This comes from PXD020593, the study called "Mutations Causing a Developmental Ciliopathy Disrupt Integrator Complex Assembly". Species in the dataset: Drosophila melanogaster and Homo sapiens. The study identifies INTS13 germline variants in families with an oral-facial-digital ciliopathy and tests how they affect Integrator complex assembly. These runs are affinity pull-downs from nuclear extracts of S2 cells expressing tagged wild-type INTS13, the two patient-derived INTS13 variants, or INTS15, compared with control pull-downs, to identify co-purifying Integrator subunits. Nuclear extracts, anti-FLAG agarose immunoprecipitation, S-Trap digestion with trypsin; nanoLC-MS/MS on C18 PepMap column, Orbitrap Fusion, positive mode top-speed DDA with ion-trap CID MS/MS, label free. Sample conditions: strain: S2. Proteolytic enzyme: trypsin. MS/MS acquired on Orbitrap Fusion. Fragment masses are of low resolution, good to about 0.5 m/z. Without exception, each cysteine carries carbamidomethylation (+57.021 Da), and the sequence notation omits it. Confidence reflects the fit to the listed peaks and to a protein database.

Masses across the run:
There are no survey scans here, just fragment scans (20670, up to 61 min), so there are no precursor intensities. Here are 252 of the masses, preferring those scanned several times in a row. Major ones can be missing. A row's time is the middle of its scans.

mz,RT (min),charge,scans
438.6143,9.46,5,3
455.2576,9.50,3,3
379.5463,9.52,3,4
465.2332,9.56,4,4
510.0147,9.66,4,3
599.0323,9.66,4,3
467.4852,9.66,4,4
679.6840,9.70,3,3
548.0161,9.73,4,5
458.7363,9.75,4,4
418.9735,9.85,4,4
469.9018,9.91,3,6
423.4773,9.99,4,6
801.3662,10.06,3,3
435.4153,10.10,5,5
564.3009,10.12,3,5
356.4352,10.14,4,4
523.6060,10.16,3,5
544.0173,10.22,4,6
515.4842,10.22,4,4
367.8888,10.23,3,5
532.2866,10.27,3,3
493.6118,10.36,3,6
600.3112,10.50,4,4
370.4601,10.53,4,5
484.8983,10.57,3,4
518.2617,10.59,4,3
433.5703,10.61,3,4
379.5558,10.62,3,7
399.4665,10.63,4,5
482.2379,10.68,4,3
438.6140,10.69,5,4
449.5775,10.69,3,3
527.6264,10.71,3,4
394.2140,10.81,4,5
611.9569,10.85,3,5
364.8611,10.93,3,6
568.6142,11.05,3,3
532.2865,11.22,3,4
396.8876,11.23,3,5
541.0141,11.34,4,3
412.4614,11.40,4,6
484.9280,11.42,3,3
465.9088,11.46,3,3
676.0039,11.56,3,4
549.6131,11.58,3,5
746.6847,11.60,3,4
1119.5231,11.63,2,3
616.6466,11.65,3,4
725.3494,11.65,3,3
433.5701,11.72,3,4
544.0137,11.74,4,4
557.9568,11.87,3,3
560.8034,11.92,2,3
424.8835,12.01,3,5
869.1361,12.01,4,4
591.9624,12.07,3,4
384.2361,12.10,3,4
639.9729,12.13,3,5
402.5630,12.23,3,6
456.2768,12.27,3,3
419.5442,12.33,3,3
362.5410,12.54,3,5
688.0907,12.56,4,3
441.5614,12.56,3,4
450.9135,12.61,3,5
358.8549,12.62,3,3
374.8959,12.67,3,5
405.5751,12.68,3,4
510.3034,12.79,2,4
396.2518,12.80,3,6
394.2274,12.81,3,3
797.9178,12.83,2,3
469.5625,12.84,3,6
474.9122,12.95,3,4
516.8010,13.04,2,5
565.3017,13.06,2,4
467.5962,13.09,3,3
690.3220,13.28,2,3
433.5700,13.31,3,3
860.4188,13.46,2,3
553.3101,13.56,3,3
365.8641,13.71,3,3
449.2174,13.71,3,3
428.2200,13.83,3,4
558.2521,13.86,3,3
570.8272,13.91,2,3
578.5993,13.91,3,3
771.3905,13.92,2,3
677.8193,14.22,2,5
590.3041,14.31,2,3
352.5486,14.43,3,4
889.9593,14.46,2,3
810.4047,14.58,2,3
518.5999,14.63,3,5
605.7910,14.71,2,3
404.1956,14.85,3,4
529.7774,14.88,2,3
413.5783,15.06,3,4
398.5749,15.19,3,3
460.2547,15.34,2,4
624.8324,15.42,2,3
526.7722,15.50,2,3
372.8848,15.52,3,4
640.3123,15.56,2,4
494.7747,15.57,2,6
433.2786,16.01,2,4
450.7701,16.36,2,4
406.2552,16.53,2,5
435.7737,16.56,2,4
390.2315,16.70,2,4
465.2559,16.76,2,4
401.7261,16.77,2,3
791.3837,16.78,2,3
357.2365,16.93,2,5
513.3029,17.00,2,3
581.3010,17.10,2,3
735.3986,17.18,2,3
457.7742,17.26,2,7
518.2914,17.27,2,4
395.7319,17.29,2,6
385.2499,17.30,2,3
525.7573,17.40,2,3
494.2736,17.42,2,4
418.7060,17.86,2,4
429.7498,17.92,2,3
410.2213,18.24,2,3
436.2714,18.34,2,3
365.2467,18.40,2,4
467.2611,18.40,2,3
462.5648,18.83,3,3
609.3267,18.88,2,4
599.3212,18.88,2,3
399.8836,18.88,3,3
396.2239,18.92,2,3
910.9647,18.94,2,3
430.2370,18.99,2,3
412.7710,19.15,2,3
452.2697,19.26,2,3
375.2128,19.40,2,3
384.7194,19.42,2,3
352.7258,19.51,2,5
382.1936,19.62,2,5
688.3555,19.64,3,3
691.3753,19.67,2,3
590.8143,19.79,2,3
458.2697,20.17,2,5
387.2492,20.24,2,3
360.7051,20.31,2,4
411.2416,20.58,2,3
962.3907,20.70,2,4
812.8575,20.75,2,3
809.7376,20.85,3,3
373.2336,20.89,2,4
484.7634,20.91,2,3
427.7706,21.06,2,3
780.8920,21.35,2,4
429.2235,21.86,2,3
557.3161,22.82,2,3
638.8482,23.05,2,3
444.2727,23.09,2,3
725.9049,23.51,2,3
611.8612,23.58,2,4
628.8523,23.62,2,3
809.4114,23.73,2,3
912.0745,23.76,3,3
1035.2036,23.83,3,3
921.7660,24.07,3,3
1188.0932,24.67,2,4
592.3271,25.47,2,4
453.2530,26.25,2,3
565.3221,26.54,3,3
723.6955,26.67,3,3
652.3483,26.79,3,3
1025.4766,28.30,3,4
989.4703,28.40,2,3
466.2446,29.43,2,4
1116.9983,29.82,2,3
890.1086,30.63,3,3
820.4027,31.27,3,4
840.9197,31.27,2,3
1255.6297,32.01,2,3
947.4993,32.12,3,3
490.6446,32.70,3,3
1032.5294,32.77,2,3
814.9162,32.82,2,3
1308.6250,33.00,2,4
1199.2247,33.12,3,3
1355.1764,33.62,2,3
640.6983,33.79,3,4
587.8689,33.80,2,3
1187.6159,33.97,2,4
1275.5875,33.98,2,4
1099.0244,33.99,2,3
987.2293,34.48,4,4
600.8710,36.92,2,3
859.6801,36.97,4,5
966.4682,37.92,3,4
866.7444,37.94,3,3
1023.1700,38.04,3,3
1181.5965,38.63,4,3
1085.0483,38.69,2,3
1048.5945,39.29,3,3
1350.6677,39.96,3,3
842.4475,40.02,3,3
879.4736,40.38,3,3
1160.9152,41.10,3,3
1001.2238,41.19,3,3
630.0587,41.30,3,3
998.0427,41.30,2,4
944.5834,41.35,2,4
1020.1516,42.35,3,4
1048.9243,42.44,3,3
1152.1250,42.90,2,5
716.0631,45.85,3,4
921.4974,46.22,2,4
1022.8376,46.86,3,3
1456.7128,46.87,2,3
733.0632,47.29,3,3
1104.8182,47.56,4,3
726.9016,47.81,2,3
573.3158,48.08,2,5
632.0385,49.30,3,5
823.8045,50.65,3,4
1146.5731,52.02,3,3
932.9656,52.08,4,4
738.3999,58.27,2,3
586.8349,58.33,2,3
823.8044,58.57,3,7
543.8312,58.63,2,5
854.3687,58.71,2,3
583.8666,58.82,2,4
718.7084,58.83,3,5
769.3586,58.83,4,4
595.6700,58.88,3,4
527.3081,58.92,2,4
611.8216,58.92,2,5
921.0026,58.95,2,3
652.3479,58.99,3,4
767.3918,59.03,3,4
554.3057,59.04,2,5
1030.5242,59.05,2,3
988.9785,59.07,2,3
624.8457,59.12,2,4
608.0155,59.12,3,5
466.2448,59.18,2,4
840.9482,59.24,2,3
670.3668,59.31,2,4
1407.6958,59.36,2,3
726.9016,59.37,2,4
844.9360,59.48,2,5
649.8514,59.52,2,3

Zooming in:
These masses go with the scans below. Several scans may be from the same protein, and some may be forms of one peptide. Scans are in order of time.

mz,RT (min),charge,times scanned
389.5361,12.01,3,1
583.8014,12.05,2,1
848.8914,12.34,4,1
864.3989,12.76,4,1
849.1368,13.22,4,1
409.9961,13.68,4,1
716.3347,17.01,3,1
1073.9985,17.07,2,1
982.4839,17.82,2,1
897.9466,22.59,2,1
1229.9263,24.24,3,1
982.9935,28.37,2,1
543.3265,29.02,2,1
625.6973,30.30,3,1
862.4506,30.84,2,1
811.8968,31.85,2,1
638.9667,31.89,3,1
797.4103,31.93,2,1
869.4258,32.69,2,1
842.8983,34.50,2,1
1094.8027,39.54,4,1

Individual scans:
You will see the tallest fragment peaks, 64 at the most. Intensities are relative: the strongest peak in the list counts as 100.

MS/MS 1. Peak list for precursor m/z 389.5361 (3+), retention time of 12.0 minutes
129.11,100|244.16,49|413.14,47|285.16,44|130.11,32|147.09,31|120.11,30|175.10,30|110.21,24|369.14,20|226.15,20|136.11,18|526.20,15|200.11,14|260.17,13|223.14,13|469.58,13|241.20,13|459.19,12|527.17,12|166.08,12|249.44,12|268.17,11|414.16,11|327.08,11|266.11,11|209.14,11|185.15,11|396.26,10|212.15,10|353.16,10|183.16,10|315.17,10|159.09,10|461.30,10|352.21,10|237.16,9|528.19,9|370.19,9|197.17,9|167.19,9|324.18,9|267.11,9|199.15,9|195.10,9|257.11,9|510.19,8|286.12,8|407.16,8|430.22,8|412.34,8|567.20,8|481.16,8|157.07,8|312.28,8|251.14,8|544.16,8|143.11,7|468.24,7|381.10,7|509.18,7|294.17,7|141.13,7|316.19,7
Fragment ions:
| m/z | ion |
|---|---|
| 147.09 | y1 |
| 244.16 | y2 |
| 315.17 | y3 |
| 430.22 | y4 |
| 544.16 | y5 |
| 285.16 | b2 |
| 143.11 | b2²⁺ |
| 413.14 | b3 |
| 129.11 | y1-H2O |
| 226.15 | y2-H2O |
| 509.18 | b4-NH3 |
| 257.11 | a2 |
| 526.20 | b4 or y5-H2O |
| 414.16 | b3 isotope |
Best candidate: FHQLPNDAPK (almost certain)
From: Protein suppressor of sable (su(sable), P22293)

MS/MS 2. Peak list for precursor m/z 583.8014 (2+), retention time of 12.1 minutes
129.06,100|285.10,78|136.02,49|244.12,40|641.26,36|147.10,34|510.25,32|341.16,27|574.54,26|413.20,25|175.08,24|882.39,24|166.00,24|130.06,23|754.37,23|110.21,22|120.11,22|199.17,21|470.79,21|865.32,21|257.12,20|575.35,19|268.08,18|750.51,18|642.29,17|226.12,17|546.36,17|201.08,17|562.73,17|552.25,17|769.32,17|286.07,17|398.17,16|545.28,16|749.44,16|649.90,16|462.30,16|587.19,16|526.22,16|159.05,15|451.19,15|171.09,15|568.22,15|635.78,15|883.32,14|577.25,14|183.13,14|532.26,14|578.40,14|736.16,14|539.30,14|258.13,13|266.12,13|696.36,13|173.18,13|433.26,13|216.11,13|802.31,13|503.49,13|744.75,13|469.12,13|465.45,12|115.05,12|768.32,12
Same neutral mass as scan 1, at another charge and at about the same time. Recurring here: scan 1's b2, b3, y1 and y2.
Fragment ions:
| m/z | ion |
|---|---|
| 147.10 | y1 |
| 244.12 | y2 |
| 641.26 | y6 |
| 754.37 | y7 |
| 882.39 | y8 |
| 510.25 | y9²⁺ |
| 285.10 | b2 |
| 413.20 | b3 |
| 526.22 | b4 |
| 129.06 | y1-H2O |
| 226.12 | y2-H2O |
| 257.12 | a2 |
| 642.29 | y6 isotope |
| 883.32 | y8 isotope |
Best candidate: FHQLPNDAPK (almost certain)
From: Protein suppressor of sable (su(sable), P22293)

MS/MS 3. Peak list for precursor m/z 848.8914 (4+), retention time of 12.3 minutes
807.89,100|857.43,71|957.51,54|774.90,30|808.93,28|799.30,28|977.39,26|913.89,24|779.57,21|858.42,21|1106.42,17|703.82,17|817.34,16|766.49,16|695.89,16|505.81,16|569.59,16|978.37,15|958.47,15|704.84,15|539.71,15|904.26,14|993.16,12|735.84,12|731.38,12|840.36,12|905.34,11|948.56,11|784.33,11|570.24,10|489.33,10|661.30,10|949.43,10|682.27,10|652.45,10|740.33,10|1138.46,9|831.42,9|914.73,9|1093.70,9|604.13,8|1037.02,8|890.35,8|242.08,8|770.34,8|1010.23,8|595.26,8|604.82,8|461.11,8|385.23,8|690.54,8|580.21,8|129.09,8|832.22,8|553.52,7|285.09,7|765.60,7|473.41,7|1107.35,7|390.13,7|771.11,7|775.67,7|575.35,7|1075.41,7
Fragment ions:
| m/z | ion |
|---|---|
| 390.13 | y3 |
| 461.11 | y4 |
| 575.35 | y5 |
| 817.34 | y8 |
| 904.26 | y9 |
| 735.84 | y15²⁺ |
| 807.89 | y17²⁺ |
| 857.43 | y18²⁺ |
| 913.89 | y19²⁺ |
| 957.51 | y20²⁺ |
| 993.16 | y21²⁺ |
| 1093.70 | y23²⁺ |
| 242.08 | b3 |
| 1106.42 | b12 |
| 661.30 | b14²⁺ |
| 740.33 | b16²⁺ |
| 840.36 | b18²⁺ |
| 890.35 | b19²⁺ |
| 129.09 | y1-H2O |
| 799.30 | y8-H2O |
| 831.42 | b18-H2O²⁺ |
| 1107.35 | b12 isotope |
Best candidate: GPSPNTHTTGGVTNSASLVGSGNNSGHSGNANANEK (highly likely)
From: REST corepressor (CoRest, Q59E36)

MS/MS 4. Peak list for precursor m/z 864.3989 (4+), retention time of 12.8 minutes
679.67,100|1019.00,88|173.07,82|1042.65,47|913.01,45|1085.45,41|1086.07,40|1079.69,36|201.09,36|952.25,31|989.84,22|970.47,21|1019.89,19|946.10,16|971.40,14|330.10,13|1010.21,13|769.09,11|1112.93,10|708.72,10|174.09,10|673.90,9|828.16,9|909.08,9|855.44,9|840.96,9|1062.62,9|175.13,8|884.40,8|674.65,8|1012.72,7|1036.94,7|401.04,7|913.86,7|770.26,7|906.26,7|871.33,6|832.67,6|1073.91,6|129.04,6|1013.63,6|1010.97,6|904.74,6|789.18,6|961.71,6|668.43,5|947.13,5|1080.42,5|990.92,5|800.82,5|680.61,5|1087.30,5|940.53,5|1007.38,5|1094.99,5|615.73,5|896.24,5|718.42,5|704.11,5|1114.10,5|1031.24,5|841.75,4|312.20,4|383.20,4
Fragment ions:
| m/z | ion |
|---|---|
| 906.26 | y7 |
| 718.42 | y12²⁺ |
| 840.96 | y15²⁺ |
| 884.40 | y16²⁺ |
| 913.01 | y17²⁺ |
| 970.47 | y18²⁺ |
| 679.67 | y19³⁺ |
| 1062.62 | y20²⁺ |
| 708.72 | y20³⁺ |
| 1112.93 | y21²⁺ |
| 828.16 | y23³⁺ |
| 909.08 | y25³⁺ |
| 952.25 | y26³⁺ |
| 989.84 | y27³⁺ |
| 1042.65 | y29³⁺ |
| 1085.45 | y30³⁺ |
| 201.09 | b2 |
| 330.10 | b3 |
| 401.04 | b4 |
| 615.73 | b11²⁺ |
| 383.20 | b4-H2O |
| 173.07 | a2 |
| 769.09 | y13²⁺ or y6 |
| 1010.21 | b20²⁺ or y19-H2O²⁺ |
| 1019.00 | y19²⁺ or y28³⁺ |
Best candidate: TVEASIENEKETSPN[Deamidated]GSGSTSSLNQHNQSQHR (highly likely)
From: Eukaryotic translation initiation factor 4E transporter (4E-T, Q8IH18)

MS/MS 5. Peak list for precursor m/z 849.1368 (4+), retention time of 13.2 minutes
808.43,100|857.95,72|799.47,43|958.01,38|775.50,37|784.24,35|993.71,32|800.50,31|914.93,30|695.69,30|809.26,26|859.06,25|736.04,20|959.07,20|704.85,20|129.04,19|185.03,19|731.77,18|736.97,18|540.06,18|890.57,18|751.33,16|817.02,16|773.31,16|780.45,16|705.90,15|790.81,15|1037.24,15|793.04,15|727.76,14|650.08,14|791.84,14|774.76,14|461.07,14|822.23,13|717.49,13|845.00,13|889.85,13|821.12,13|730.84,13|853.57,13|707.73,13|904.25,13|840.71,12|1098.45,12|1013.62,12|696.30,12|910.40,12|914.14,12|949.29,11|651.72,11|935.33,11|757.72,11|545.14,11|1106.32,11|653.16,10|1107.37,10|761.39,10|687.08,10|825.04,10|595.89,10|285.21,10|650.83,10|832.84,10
Fragment ions:
| m/z | ion |
|---|---|
| 461.07 | y4 |
| 904.25 | y9 |
| 1098.45 | y11 |
| 650.83 | y13²⁺ |
| 808.43 | y17²⁺ |
| 857.95 | y18²⁺ |
| 958.01 | y20²⁺ |
| 993.71 | y21²⁺ |
| 1037.24 | y22²⁺ |
| 1106.32 | b12 |
| 704.85 | b15²⁺ |
| 784.24 | b17²⁺ |
| 840.71 | b18²⁺ |
| 889.85 | b19²⁺ |
| 129.04 | y1-H2O |
Best candidate: GPSPNTHTTGGVTNSASLVGSGNN[Deamidated]SGHSGNANANEK (about even) / GPSPNTHTTGGVTNSASLVGSGN[Deamidated]NSGHSGNANANEK (about even)
From: REST corepressor (CoRest, Q59E36), if the peptide is right

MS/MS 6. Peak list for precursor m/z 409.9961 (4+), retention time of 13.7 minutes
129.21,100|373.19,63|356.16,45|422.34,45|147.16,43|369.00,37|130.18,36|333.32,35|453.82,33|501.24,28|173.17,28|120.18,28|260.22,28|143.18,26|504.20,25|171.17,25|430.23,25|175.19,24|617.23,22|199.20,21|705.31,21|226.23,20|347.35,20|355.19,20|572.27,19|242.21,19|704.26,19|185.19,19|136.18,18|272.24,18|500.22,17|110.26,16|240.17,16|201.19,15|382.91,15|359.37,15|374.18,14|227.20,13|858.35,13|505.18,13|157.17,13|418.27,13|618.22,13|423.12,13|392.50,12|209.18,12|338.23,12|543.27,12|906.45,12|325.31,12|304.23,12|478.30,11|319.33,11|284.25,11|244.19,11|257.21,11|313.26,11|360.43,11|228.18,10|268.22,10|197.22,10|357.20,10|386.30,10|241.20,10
Fragment ions:
| m/z | ion |
|---|---|
| 147.16 | y1 |
| 260.22 | y2 |
| 359.37 | y3 |
| 430.23 | y4 |
| 501.24 | y5 |
| 572.27 | y6 |
| 422.34 | y12³⁺ |
| 373.19 | b3 |
| 240.17 | b2-H2O |
| 356.16 | b9³⁺ or b3-NH3 |
| 374.18 | b3 isotope |
Best candidate: KEDPKKPELAAAVLK (almost certain)
From: REST corepressor (CoRest, Q59E36)

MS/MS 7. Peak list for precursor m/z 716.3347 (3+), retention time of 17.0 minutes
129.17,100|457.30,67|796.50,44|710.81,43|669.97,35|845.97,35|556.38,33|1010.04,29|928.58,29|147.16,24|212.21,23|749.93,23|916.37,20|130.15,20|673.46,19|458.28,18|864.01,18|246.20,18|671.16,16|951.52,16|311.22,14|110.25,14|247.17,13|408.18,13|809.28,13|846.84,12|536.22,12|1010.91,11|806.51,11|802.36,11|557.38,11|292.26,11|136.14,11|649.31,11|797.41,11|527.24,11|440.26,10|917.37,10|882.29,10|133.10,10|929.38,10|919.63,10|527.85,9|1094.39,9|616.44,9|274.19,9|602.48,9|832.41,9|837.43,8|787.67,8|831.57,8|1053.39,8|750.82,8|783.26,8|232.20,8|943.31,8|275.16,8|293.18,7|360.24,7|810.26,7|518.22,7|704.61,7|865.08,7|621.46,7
Fragment ions:
| m/z | ion |
|---|---|
| 147.16 | y1 |
| 246.20 | y2 |
| 360.24 | y3 |
| 457.30 | y4 |
| 556.38 | y5 |
| 802.36 | y7 |
| 916.37 | y8 |
| 1053.39 | y9 |
| 527.24 | y9²⁺ |
| 621.46 | y11²⁺ |
| 669.97 | y12²⁺ |
| 749.93 | y13²⁺ |
| 806.51 | y14²⁺ |
| 864.01 | y15²⁺ |
| 928.58 | y16²⁺ |
| 1010.04 | y17²⁺ |
| 292.26 | b2 |
| 536.22 | b4 |
| 649.31 | b5 |
| 809.28 | b6 |
| 1094.39 | b9 |
| 616.44 | b10²⁺ |
| 673.46 | b11²⁺ |
| 796.50 | b13²⁺ |
| 845.97 | b14²⁺ |
| 951.52 | b16²⁺ |
| 129.17 | y1-H2O |
| 440.26 | y4-NH3 |
| 274.19 | b2-H2O |
| 136.14 | immonium Y |
| 458.28 | y4 isotope |
| 557.38 | y5 isotope |
| 810.26 | b6 isotope |
| 917.37 | y8 isotope |
Best candidate: KYEDICPSTHNMDVPNVK (almost certain)
From: Eukaryotic translation initiation factor 5A (eEF5, Q9GU68)

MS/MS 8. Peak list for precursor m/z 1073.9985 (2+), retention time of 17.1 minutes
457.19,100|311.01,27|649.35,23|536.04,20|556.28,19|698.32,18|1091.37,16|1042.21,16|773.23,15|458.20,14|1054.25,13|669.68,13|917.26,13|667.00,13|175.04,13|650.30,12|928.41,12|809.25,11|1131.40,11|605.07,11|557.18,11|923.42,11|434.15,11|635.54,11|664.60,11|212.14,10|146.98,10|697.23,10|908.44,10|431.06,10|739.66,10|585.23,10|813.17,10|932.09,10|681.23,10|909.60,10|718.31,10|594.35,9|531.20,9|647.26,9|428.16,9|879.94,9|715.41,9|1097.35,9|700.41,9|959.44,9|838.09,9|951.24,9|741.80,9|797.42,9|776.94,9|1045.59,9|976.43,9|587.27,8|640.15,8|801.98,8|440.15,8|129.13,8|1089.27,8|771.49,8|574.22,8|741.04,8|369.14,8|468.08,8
Same neutral mass as scan 7, at another charge and at about the same time. The peaks in common include scan 7's b4, b5, b6, y1, y4, y5 and y16²⁺.
Fragment ions:
| m/z | ion |
|---|---|
| 146.98 | y1 |
| 457.19 | y4 |
| 556.28 | y5 |
| 928.41 | y16²⁺ |
| 536.04 | b4 |
| 649.35 | b5 |
| 809.25 | b6 |
| 440.15 | y4-NH3 |
| 741.04 | y13-H2O²⁺ |
| 976.43 | b8-NH3 |
| 458.20 | y4 isotope |
| 650.30 | b5 isotope |
Best candidate: KYEDICPSTHNMDVPNVK (almost certain)
From: Eukaryotic translation initiation factor 5A (eEF5, Q9GU68)

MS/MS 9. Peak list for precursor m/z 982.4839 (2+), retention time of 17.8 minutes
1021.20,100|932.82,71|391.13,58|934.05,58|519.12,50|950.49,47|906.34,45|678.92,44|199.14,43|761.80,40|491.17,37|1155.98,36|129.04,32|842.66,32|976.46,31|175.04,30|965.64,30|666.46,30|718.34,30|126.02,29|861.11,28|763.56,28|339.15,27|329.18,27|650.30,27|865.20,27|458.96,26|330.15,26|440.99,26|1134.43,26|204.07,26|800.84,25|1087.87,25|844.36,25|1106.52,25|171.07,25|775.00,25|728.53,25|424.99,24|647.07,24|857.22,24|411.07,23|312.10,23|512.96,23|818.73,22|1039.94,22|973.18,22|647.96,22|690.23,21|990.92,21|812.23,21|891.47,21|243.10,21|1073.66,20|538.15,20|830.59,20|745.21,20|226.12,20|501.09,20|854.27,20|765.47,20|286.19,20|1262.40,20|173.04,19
Fragment ions:
| m/z | ion |
|---|---|
| 175.04 | y1 |
| 391.13 | y3 |
| 519.12 | y4 |
| 647.07 | y5 |
| 718.34 | y6 |
| 906.34 | y8 |
| 1021.20 | y9 |
| 1134.43 | y10 |
| 1262.40 | y11 |
| 932.82 | y17²⁺ |
| 199.14 | b2 |
| 312.10 | b3 |
| 440.99 | b4 |
| 830.59 | b8 |
| 501.09 | y4-H2O |
| 812.23 | b8-H2O |
| 171.07 | a2 |
Best candidate: VVLESSSQLDSTAQQESR (almost certain)
From: C2H2 zinc finger protein (E(var)3-9, O16044)

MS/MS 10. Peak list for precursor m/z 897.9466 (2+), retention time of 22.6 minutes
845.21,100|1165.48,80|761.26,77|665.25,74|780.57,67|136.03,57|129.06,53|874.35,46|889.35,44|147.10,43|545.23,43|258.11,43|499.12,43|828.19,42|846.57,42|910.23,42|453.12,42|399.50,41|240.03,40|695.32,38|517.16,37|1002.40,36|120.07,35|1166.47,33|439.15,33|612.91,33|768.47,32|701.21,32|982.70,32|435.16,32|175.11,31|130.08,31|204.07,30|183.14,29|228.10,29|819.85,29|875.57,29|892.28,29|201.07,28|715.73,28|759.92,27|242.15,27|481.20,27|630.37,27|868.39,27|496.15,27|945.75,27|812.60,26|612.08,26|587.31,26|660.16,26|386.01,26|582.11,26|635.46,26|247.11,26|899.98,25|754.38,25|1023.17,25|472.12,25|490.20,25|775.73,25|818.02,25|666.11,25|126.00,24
Fragment ions:
| m/z | ion |
|---|---|
| 147.10 | y1 |
| 545.23 | y5 |
| 660.16 | y6 |
| 761.26 | y7 |
| 874.35 | y8 |
| 1002.40 | y9 |
| 1165.48 | y10 |
| 201.07 | b2 |
| 517.16 | b5 |
| 129.06 | y1-H2O |
| 183.14 | b2-H2O |
| 499.12 | b5-H2O |
| 612.08 | b6-H2O |
| 136.03 | immonium Y |
| 1166.47 | y10 isotope |
Best candidate: LSNSDIYQLTDNNVAK (almost certain)
From: Elongator complex protein 6 (Elp6, Q9VFW4)

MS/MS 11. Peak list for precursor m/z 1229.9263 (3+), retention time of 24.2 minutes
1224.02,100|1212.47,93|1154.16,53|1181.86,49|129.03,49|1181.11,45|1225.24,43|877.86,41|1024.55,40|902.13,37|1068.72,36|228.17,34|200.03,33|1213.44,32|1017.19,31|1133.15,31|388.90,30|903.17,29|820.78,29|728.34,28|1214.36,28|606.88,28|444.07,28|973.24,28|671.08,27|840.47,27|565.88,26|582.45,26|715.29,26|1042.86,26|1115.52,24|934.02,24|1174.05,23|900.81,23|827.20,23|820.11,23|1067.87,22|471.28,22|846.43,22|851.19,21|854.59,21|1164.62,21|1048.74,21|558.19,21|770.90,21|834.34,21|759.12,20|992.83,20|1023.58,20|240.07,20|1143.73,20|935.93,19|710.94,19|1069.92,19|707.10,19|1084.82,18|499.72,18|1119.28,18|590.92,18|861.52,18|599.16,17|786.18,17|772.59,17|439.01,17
Fragment ions:
| m/z | ion |
|---|---|
| 471.28 | y4 |
| 558.19 | y5 |
| 902.13 | y8 |
| 973.24 | y9 |
| 1115.52 | y11 |
| 1212.47 | y12 |
| 606.88 | y12²⁺ |
| 770.90 | y15²⁺ |
| 820.78 | y16²⁺ |
| 877.86 | y17²⁺ |
| 1154.16 | y31³⁺ |
| 228.17 | b2 |
| 1174.05 | b20²⁺ |
| 599.16 | b5-NH3 |
| 827.20 | b7-NH3 |
| 200.03 | a2 |
| 1024.55 | b17²⁺ or y28³⁺ |
Best candidate: QVMEQLDKECETINVDDVLSKPAAANTESAQPR selected as M+1 (highly likely)
From: REST corepressor (CoRest, Q59E36)

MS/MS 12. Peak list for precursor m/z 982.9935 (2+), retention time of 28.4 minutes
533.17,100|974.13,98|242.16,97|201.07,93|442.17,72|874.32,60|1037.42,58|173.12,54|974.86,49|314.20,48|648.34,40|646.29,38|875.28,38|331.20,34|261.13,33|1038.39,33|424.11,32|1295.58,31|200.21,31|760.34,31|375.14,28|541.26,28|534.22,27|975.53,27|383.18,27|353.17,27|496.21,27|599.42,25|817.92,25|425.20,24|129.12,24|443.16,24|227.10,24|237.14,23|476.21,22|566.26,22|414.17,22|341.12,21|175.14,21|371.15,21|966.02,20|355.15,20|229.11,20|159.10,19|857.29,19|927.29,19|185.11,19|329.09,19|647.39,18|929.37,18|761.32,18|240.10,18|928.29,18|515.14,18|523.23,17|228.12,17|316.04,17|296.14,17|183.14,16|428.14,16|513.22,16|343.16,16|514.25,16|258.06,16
Fragment ions:
| m/z | ion |
|---|---|
| 261.13 | y2 |
| 375.14 | y3 |
| 476.21 | y4 |
| 533.17 | y5 |
| 646.29 | y6 |
| 760.34 | y7 |
| 874.32 | y8 |
| 1037.42 | y9 |
| 201.07 | b2 |
| 314.20 | b3 |
| 442.17 | b4 |
| 541.26 | b5 |
| 129.12 | y1-H2O |
| 515.14 | y5-H2O |
| 183.14 | b2-H2O |
| 296.14 | b3-H2O |
| 424.11 | b4-H2O |
| 523.23 | b5-H2O |
| 173.12 | a2 |
| 414.17 | a4 |
| 513.22 | a5 |
| 974.13 | prec-H2O²⁺ |
| 159.10 | immonium W |
| 443.16 | b4 isotope |
| 534.22 | y5 isotope |
| 647.39 | y6 isotope |
| 761.32 | y7 isotope |
| 875.28 | y8 isotope |
| 1038.39 | y9 isotope |
Best candidate: SLLQVSNWYNNLGTNNK (almost certain)
From: Protein suppressor of sable (su(sable), P22293)

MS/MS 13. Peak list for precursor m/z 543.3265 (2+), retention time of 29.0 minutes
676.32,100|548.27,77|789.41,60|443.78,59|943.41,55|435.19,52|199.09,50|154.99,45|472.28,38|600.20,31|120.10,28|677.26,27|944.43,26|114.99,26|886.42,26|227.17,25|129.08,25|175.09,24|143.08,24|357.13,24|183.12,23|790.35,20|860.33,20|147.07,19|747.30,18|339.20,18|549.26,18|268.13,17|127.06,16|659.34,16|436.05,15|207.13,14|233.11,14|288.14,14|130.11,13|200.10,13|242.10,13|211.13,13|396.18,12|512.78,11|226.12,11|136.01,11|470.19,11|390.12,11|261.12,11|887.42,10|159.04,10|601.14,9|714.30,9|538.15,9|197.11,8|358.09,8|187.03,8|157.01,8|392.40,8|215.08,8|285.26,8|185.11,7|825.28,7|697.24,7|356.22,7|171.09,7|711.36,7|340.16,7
Fragment ions:
| m/z | ion |
|---|---|
| 175.09 | y1 |
| 288.14 | y2 |
| 435.19 | y3 |
| 548.27 | y4 |
| 676.32 | y5 |
| 789.41 | y6 |
| 886.42 | y7 |
| 443.78 | y7²⁺ |
| 943.41 | y8 |
| 472.28 | y8²⁺ |
| 143.08 | b2 |
| 538.15 | b6 |
| 157.01 | y1-H2O |
| 659.34 | y5-NH3 |
| 114.99 | a2 |
| 120.10 | immonium F |
| 436.05 | y3 isotope |
| 549.26 | y4 isotope |
| 677.26 | y5 isotope |
| 790.35 | y6 isotope |
| 887.42 | y7 isotope |
| 944.43 | y8 isotope |
Best candidate: AAGPLQIFLR (almost certain)
From: Retinoblastoma family protein (Rbf, Q24472)

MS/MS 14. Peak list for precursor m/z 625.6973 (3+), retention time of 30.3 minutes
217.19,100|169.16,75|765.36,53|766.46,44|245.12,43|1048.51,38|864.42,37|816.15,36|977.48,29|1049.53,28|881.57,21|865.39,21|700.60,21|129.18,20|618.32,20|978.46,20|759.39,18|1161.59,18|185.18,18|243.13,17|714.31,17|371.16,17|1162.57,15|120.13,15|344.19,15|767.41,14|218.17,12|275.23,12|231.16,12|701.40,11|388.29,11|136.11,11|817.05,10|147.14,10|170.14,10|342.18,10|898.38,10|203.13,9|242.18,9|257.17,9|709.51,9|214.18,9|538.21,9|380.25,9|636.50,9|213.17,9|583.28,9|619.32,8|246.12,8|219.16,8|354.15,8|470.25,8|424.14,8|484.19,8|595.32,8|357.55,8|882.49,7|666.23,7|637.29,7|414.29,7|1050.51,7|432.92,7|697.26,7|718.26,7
Fragment ions:
| m/z | ion |
|---|---|
| 147.14 | y1 |
| 275.23 | y2 |
| 388.29 | y3 |
| 618.32 | y5 |
| 765.36 | y6 |
| 864.42 | y7 |
| 432.92 | y7²⁺ |
| 977.48 | y8 |
| 1048.51 | y9 |
| 1161.59 | y10 |
| 709.51 | y12²⁺ |
| 816.15 | y14²⁺ |
| 881.57 | y15²⁺ |
| 245.12 | b2 |
| 344.19 | b3 |
| 714.31 | b6 |
| 357.55 | b6²⁺ |
| 414.29 | b7²⁺ |
| 898.38 | b8 |
| 257.17 | y2-H2O |
| 371.16 | y3-NH3 |
| 636.50 | y11-H2O²⁺ |
| 697.26 | b6-NH3 |
| 217.19 | a2 |
| 120.13 | immonium F |
| 619.32 | y5 isotope |
| 865.39 | y7 isotope |
| 978.46 | y8 isotope |
| 1049.53 | y9 isotope |
| 1162.57 | y10 isotope |
Best candidate: IMVNQQLALVFTELKK (almost certain)
From: Protein suppressor of sable (su(sable), P22293)

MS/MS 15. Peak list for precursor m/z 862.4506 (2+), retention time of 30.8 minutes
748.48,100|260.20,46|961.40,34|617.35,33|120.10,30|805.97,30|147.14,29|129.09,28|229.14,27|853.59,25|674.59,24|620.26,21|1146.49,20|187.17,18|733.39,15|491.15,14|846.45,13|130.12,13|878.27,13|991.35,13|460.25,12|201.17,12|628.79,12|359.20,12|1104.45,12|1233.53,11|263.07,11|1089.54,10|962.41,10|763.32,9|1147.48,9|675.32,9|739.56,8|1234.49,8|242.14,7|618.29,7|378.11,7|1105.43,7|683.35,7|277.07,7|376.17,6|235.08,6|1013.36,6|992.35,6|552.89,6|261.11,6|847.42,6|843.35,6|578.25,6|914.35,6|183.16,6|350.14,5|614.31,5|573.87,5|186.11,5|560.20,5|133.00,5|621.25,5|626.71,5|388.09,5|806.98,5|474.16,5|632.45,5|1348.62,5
Fragment ions:
| m/z | ion |
|---|---|
| 147.14 | y1 |
| 260.20 | y2 |
| 359.20 | y3 |
| 460.25 | y4 |
| 620.26 | y5 |
| 733.39 | y6 |
| 846.45 | y7 |
| 961.40 | y8 |
| 1089.54 | y9 |
| 1146.49 | y10 |
| 573.87 | y10²⁺ |
| 1233.53 | y11 |
| 617.35 | y11²⁺ |
| 748.48 | y13²⁺ |
| 805.97 | y14²⁺ |
| 229.14 | b2 |
| 376.17 | b3 |
| 491.15 | b4 |
| 578.25 | b5 |
| 763.32 | b7 |
| 878.27 | b8 |
| 991.35 | b9 |
| 1104.45 | b10 |
| 129.09 | y1-H2O |
| 242.14 | y2-H2O |
| 739.56 | y13-H2O²⁺ |
| 474.16 | b4-NH3 |
| 560.20 | b5-H2O |
| 201.17 | a2 |
| 853.59 | prec-H2O²⁺ |
| 120.10 | immonium F |
| 621.25 | y5 isotope |
| 847.42 | y7 isotope |
| 962.41 | y8 isotope |
| 992.35 | b9 isotope |
| 1105.43 | b10 isotope |
| 1147.48 | y10 isotope |
| 1234.49 | y11 isotope |
Best candidate: LDFDSGKDLLCTVLK (almost certain)
From: Eukaryotic translation initiation factor 5A (eEF5, Q9GU68)

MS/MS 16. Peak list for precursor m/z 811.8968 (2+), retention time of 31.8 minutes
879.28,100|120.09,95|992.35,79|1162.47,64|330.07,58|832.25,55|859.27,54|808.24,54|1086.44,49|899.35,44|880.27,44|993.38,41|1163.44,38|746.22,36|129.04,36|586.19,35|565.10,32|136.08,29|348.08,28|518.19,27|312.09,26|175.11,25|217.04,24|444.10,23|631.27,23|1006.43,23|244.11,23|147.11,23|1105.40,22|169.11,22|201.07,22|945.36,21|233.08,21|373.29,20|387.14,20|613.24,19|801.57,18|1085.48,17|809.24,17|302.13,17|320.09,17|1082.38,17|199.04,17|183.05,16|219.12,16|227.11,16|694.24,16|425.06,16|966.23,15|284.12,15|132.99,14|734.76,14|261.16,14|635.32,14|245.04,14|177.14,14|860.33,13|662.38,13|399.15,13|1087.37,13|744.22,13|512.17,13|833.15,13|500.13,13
Fragment ions:
| m/z | ion |
|---|---|
| 175.11 | y1 |
| 565.10 | y4 |
| 694.24 | y5 |
| 808.24 | y6 |
| 879.28 | y7 |
| 992.35 | y8 |
| 1105.40 | y9 |
| 1162.47 | y10 |
| 217.04 | b2 |
| 348.08 | b3 |
| 518.19 | b5 |
| 631.27 | b6 |
| 744.22 | b7 |
| 199.04 | b2-H2O |
| 330.07 | b3-H2O |
| 500.13 | b5-H2O |
| 613.24 | b6-H2O |
| 320.09 | a3 |
| 120.09 | immonium F |
| 809.24 | y6 isotope |
| 880.27 | y7 isotope |
| 993.38 | y8 isotope |
| 1163.44 | y10 isotope |
Best candidate: DTMLGLLANENFER (almost certain)
From: Retinoblastoma family protein (Rbf, Q24472)

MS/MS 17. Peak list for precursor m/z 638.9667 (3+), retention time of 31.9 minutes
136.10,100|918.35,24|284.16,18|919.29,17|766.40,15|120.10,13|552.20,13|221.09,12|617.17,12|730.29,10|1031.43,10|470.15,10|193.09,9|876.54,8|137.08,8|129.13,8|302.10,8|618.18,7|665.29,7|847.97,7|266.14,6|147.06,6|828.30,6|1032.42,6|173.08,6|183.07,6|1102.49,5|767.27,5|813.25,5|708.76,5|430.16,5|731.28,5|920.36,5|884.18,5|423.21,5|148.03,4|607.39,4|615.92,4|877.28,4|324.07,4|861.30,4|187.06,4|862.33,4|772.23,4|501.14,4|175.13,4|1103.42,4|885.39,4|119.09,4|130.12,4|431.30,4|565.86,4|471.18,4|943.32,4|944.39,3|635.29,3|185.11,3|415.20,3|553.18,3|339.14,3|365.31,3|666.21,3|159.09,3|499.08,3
Fragment ions:
| m/z | ion |
|---|---|
| 147.06 | y1 |
| 284.16 | y2 |
| 470.15 | y3 |
| 617.17 | y4 |
| 730.29 | y5 |
| 861.30 | y6 |
| 918.35 | y7 |
| 1031.43 | y8 |
| 1102.49 | y9 |
| 552.20 | y9²⁺ |
| 615.92 | y10²⁺ |
| 708.76 | y12²⁺ |
| 766.40 | y13²⁺ |
| 847.97 | y14²⁺ |
| 876.54 | y15²⁺ |
| 221.09 | b2 |
| 813.25 | b7 |
| 884.18 | b8 |
| 193.09 | a2 |
| 120.10 | immonium F |
| 136.10 | immonium Y |
| 159.09 | immonium W |
| 471.18 | y3 isotope |
| 731.28 | y5 isotope |
| 919.29 | y7 isotope |
| 1032.42 | y8 isotope |
| 1103.42 | y9 isotope |
Best candidate: YGYN[Deamidated]GEQALGMLFWHK (almost certain)
From: REST corepressor (CoRest, Q59E36)

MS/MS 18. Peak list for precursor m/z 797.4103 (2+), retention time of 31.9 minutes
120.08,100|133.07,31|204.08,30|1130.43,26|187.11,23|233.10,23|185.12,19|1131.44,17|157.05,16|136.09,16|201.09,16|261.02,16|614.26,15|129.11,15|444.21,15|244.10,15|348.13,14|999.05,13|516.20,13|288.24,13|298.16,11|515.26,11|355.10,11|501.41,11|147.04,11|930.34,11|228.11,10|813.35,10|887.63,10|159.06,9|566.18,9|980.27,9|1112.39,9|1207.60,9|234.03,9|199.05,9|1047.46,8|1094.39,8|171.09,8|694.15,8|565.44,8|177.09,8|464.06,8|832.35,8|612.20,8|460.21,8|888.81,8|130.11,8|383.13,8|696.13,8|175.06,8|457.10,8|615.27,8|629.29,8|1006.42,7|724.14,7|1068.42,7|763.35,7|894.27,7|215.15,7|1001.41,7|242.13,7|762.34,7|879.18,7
Fragment ions:
| m/z | ion |
|---|---|
| 133.07 | y1 |
| 204.08 | y2 |
| 763.35 | y7 |
| 185.12 | b2 |
| 298.16 | b3 |
| 930.34 | b11 |
| 1001.41 | b12 |
| 1130.43 | b13 |
| 187.11 | y2-NH3 |
| 832.35 | y8-H2O |
| 813.35 | b10-H2O |
| 157.05 | a2 |
| 515.26 | a6 |
| 629.29 | a8 |
| 120.08 | immonium F |
| 1131.44 | b13 isotope |
Best candidate: IALSTGGGSSVAEFLAN (almost certain)
From: REST corepressor (CoRest, Q59E36)

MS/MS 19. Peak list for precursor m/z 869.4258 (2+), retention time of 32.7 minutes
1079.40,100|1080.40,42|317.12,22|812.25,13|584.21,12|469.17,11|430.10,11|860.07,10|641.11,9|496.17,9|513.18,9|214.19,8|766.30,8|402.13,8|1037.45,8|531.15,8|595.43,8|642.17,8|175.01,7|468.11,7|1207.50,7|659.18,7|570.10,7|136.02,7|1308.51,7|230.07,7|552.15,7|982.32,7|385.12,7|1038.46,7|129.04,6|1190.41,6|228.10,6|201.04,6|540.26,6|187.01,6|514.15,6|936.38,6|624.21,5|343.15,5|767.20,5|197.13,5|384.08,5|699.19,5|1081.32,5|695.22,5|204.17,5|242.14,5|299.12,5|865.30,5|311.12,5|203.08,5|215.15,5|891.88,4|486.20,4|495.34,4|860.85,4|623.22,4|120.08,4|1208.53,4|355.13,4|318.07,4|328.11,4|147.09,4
Fragment ions:
| m/z | ion |
|---|---|
| 469.17 | y3 |
| 584.21 | y4 |
| 699.19 | y5 |
| 812.25 | y6 |
| 982.32 | y8 |
| 1079.40 | y9 |
| 540.26 | y9²⁺ |
| 1207.50 | y10 |
| 1308.51 | y11 |
| 203.08 | b2 |
| 317.12 | b3 |
| 430.10 | b4 |
| 531.15 | b5 |
| 659.18 | b6 |
| 1190.41 | y10-NH3 |
| 299.12 | b3-H2O |
| 513.18 | b5-H2O |
| 641.11 | b6-H2O |
| 402.13 | a4 |
| 860.07 | prec-H2O²⁺ |
| 120.08 | immonium F |
| 1080.40 | y9 isotope |
| 1208.53 | y10 isotope |
Best candidate: SDNLTQPGIIDDFFR (almost certain)
From: Activated Cdc42 kinase Ack (Ack, Q9VZI2)

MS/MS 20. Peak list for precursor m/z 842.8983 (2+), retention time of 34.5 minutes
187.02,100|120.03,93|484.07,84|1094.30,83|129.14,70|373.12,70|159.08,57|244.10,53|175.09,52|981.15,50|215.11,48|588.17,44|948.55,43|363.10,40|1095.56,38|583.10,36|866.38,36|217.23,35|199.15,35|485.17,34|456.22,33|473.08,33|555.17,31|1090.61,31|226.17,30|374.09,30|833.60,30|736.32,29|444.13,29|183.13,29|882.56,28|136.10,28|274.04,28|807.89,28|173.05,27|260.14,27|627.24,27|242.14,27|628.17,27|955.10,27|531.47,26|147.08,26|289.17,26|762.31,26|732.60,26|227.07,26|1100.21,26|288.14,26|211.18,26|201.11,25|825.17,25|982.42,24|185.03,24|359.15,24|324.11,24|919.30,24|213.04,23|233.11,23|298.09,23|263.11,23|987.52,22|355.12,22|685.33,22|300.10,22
Fragment ions:
| m/z | ion |
|---|---|
| 147.08 | y1 |
| 373.12 | y3 |
| 444.13 | y4 |
| 588.17 | y6 |
| 866.38 | y8 |
| 981.15 | y9 |
| 1094.30 | y10 |
| 187.02 | b2 |
| 244.10 | b3 |
| 129.14 | y1-H2O |
| 355.12 | y3-H2O |
| 159.08 | a2 |
| 120.03 | immonium F |
Best candidate: GEGFSLLDMFGSAPEK (almost certain)
From: Probable RNA-binding protein CG14230 (CG14230, Q9VWD4)

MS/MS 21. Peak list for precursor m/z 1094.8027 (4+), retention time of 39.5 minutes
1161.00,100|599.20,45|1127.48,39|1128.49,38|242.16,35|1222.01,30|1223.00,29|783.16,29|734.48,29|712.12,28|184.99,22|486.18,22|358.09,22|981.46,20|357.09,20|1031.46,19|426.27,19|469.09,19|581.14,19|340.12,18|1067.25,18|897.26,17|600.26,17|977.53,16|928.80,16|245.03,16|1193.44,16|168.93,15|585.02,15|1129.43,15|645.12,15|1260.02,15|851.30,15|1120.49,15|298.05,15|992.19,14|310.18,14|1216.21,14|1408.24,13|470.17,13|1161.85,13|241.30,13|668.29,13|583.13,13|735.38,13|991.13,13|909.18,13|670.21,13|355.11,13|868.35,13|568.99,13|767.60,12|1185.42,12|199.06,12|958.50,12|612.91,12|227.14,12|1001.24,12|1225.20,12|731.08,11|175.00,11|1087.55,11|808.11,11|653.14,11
Fragment ions:
| m/z | ion |
|---|---|
| 175.00 | y1 |
| 1127.48 | y10 |
| 734.48 | y13²⁺ |
| 991.13 | y17²⁺ |
| 1120.49 | y20²⁺ |
| 1408.24 | y25²⁺ |
| 1161.00 | y31³⁺ |
| 245.03 | b2 |
| 358.09 | b3 |
| 486.18 | b4 |
| 599.20 | b5 |
| 340.12 | b3-H2O |
| 469.09 | b4-NH3 |
| 581.14 | b5-H2O |
| 1185.42 | y21²⁺ or a11 |
| 600.26 | b5 isotope |
Best candidate: EDLQLIAISDDSFLTLMTESGDLREDLKVPEGELGEQLR selected as M+1 (highly likely)
From: Eukaryotic translation initiation factor 5A (eEF5, Q9GU68)

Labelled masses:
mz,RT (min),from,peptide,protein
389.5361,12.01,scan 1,FHQLPNDAPK,su(sable)
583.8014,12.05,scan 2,FHQLPNDAPK,su(sable)
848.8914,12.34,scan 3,GPSPNTHTTGGVTNSASLVGSGNNSGHSGNANANEK,CoRest
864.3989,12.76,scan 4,TVEASIENEKETSPN[Deamidated]GSGSTSSLNQHNQSQHR,4E-T
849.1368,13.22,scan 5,GPSPNTHTTGGVTNSASLVGSGNN[Deamidated]SGHSGNANANEK (only a guess),"CoRest, if the peptide is right"
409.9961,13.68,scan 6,KEDPKKPELAAAVLK,CoRest
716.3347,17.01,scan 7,KYEDICPSTHNMDVPNVK,eEF5
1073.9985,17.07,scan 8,KYEDICPSTHNMDVPNVK,eEF5
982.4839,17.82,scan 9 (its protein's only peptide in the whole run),VVLESSSQLDSTAQQESR,E(var)3-9 (rests on one peptide)
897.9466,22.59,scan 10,LSNSDIYQLTDNNVAK,Elp6
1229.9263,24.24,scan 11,QVMEQLDKECETINVDDVLSKPAAANTESAQPR selected as M+1,CoRest
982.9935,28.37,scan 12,SLLQVSNWYNNLGTNNK,su(sable)
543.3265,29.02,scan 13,AAGPLQIFLR,Rbf
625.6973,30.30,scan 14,IMVNQQLALVFTELKK,su(sable)
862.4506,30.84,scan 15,LDFDSGKDLLCTVLK,eEF5
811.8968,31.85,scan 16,DTMLGLLANENFER,Rbf
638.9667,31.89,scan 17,YGYN[Deamidated]GEQALGMLFWHK,CoRest
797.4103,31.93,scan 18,IALSTGGGSSVAEFLAN,CoRest
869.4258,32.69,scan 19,SDNLTQPGIIDDFFR,Ack
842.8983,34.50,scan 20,GEGFSLLDMFGSAPEK,CG14230
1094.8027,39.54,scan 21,EDLQLIAISDDSFLTLMTESGDLREDLKVPEGELGEQLR selected as M+1,eEF5

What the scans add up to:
- Scans 1, 2, 12 and 14: 3 peptides of Protein suppressor of sable (su(sable), P22293). These scans cover residues 1065-1107 of its 1325 residues.
- Scans 3, 6, 11, 17 and 18: 5 peptides of REST corepressor (CoRest, Q59E36). These scans cover residues 20-55, 146-161, 270-302, 428-442 and 574-590 of its 590 residues. Scan 5 may belong here too.
- Scans 7, 8, 15 and 21: 3 peptides of Eukaryotic translation initiation factor 5A (eEF5, Q9GU68). These scans cover residues 69-86 and 88-141 of its 159 residues.
- Scans 13 and 16: 2 peptides of Retinoblastoma family protein (Rbf, Q24472). These scans cover residues 298-311 and 578-587 of its 845 residues.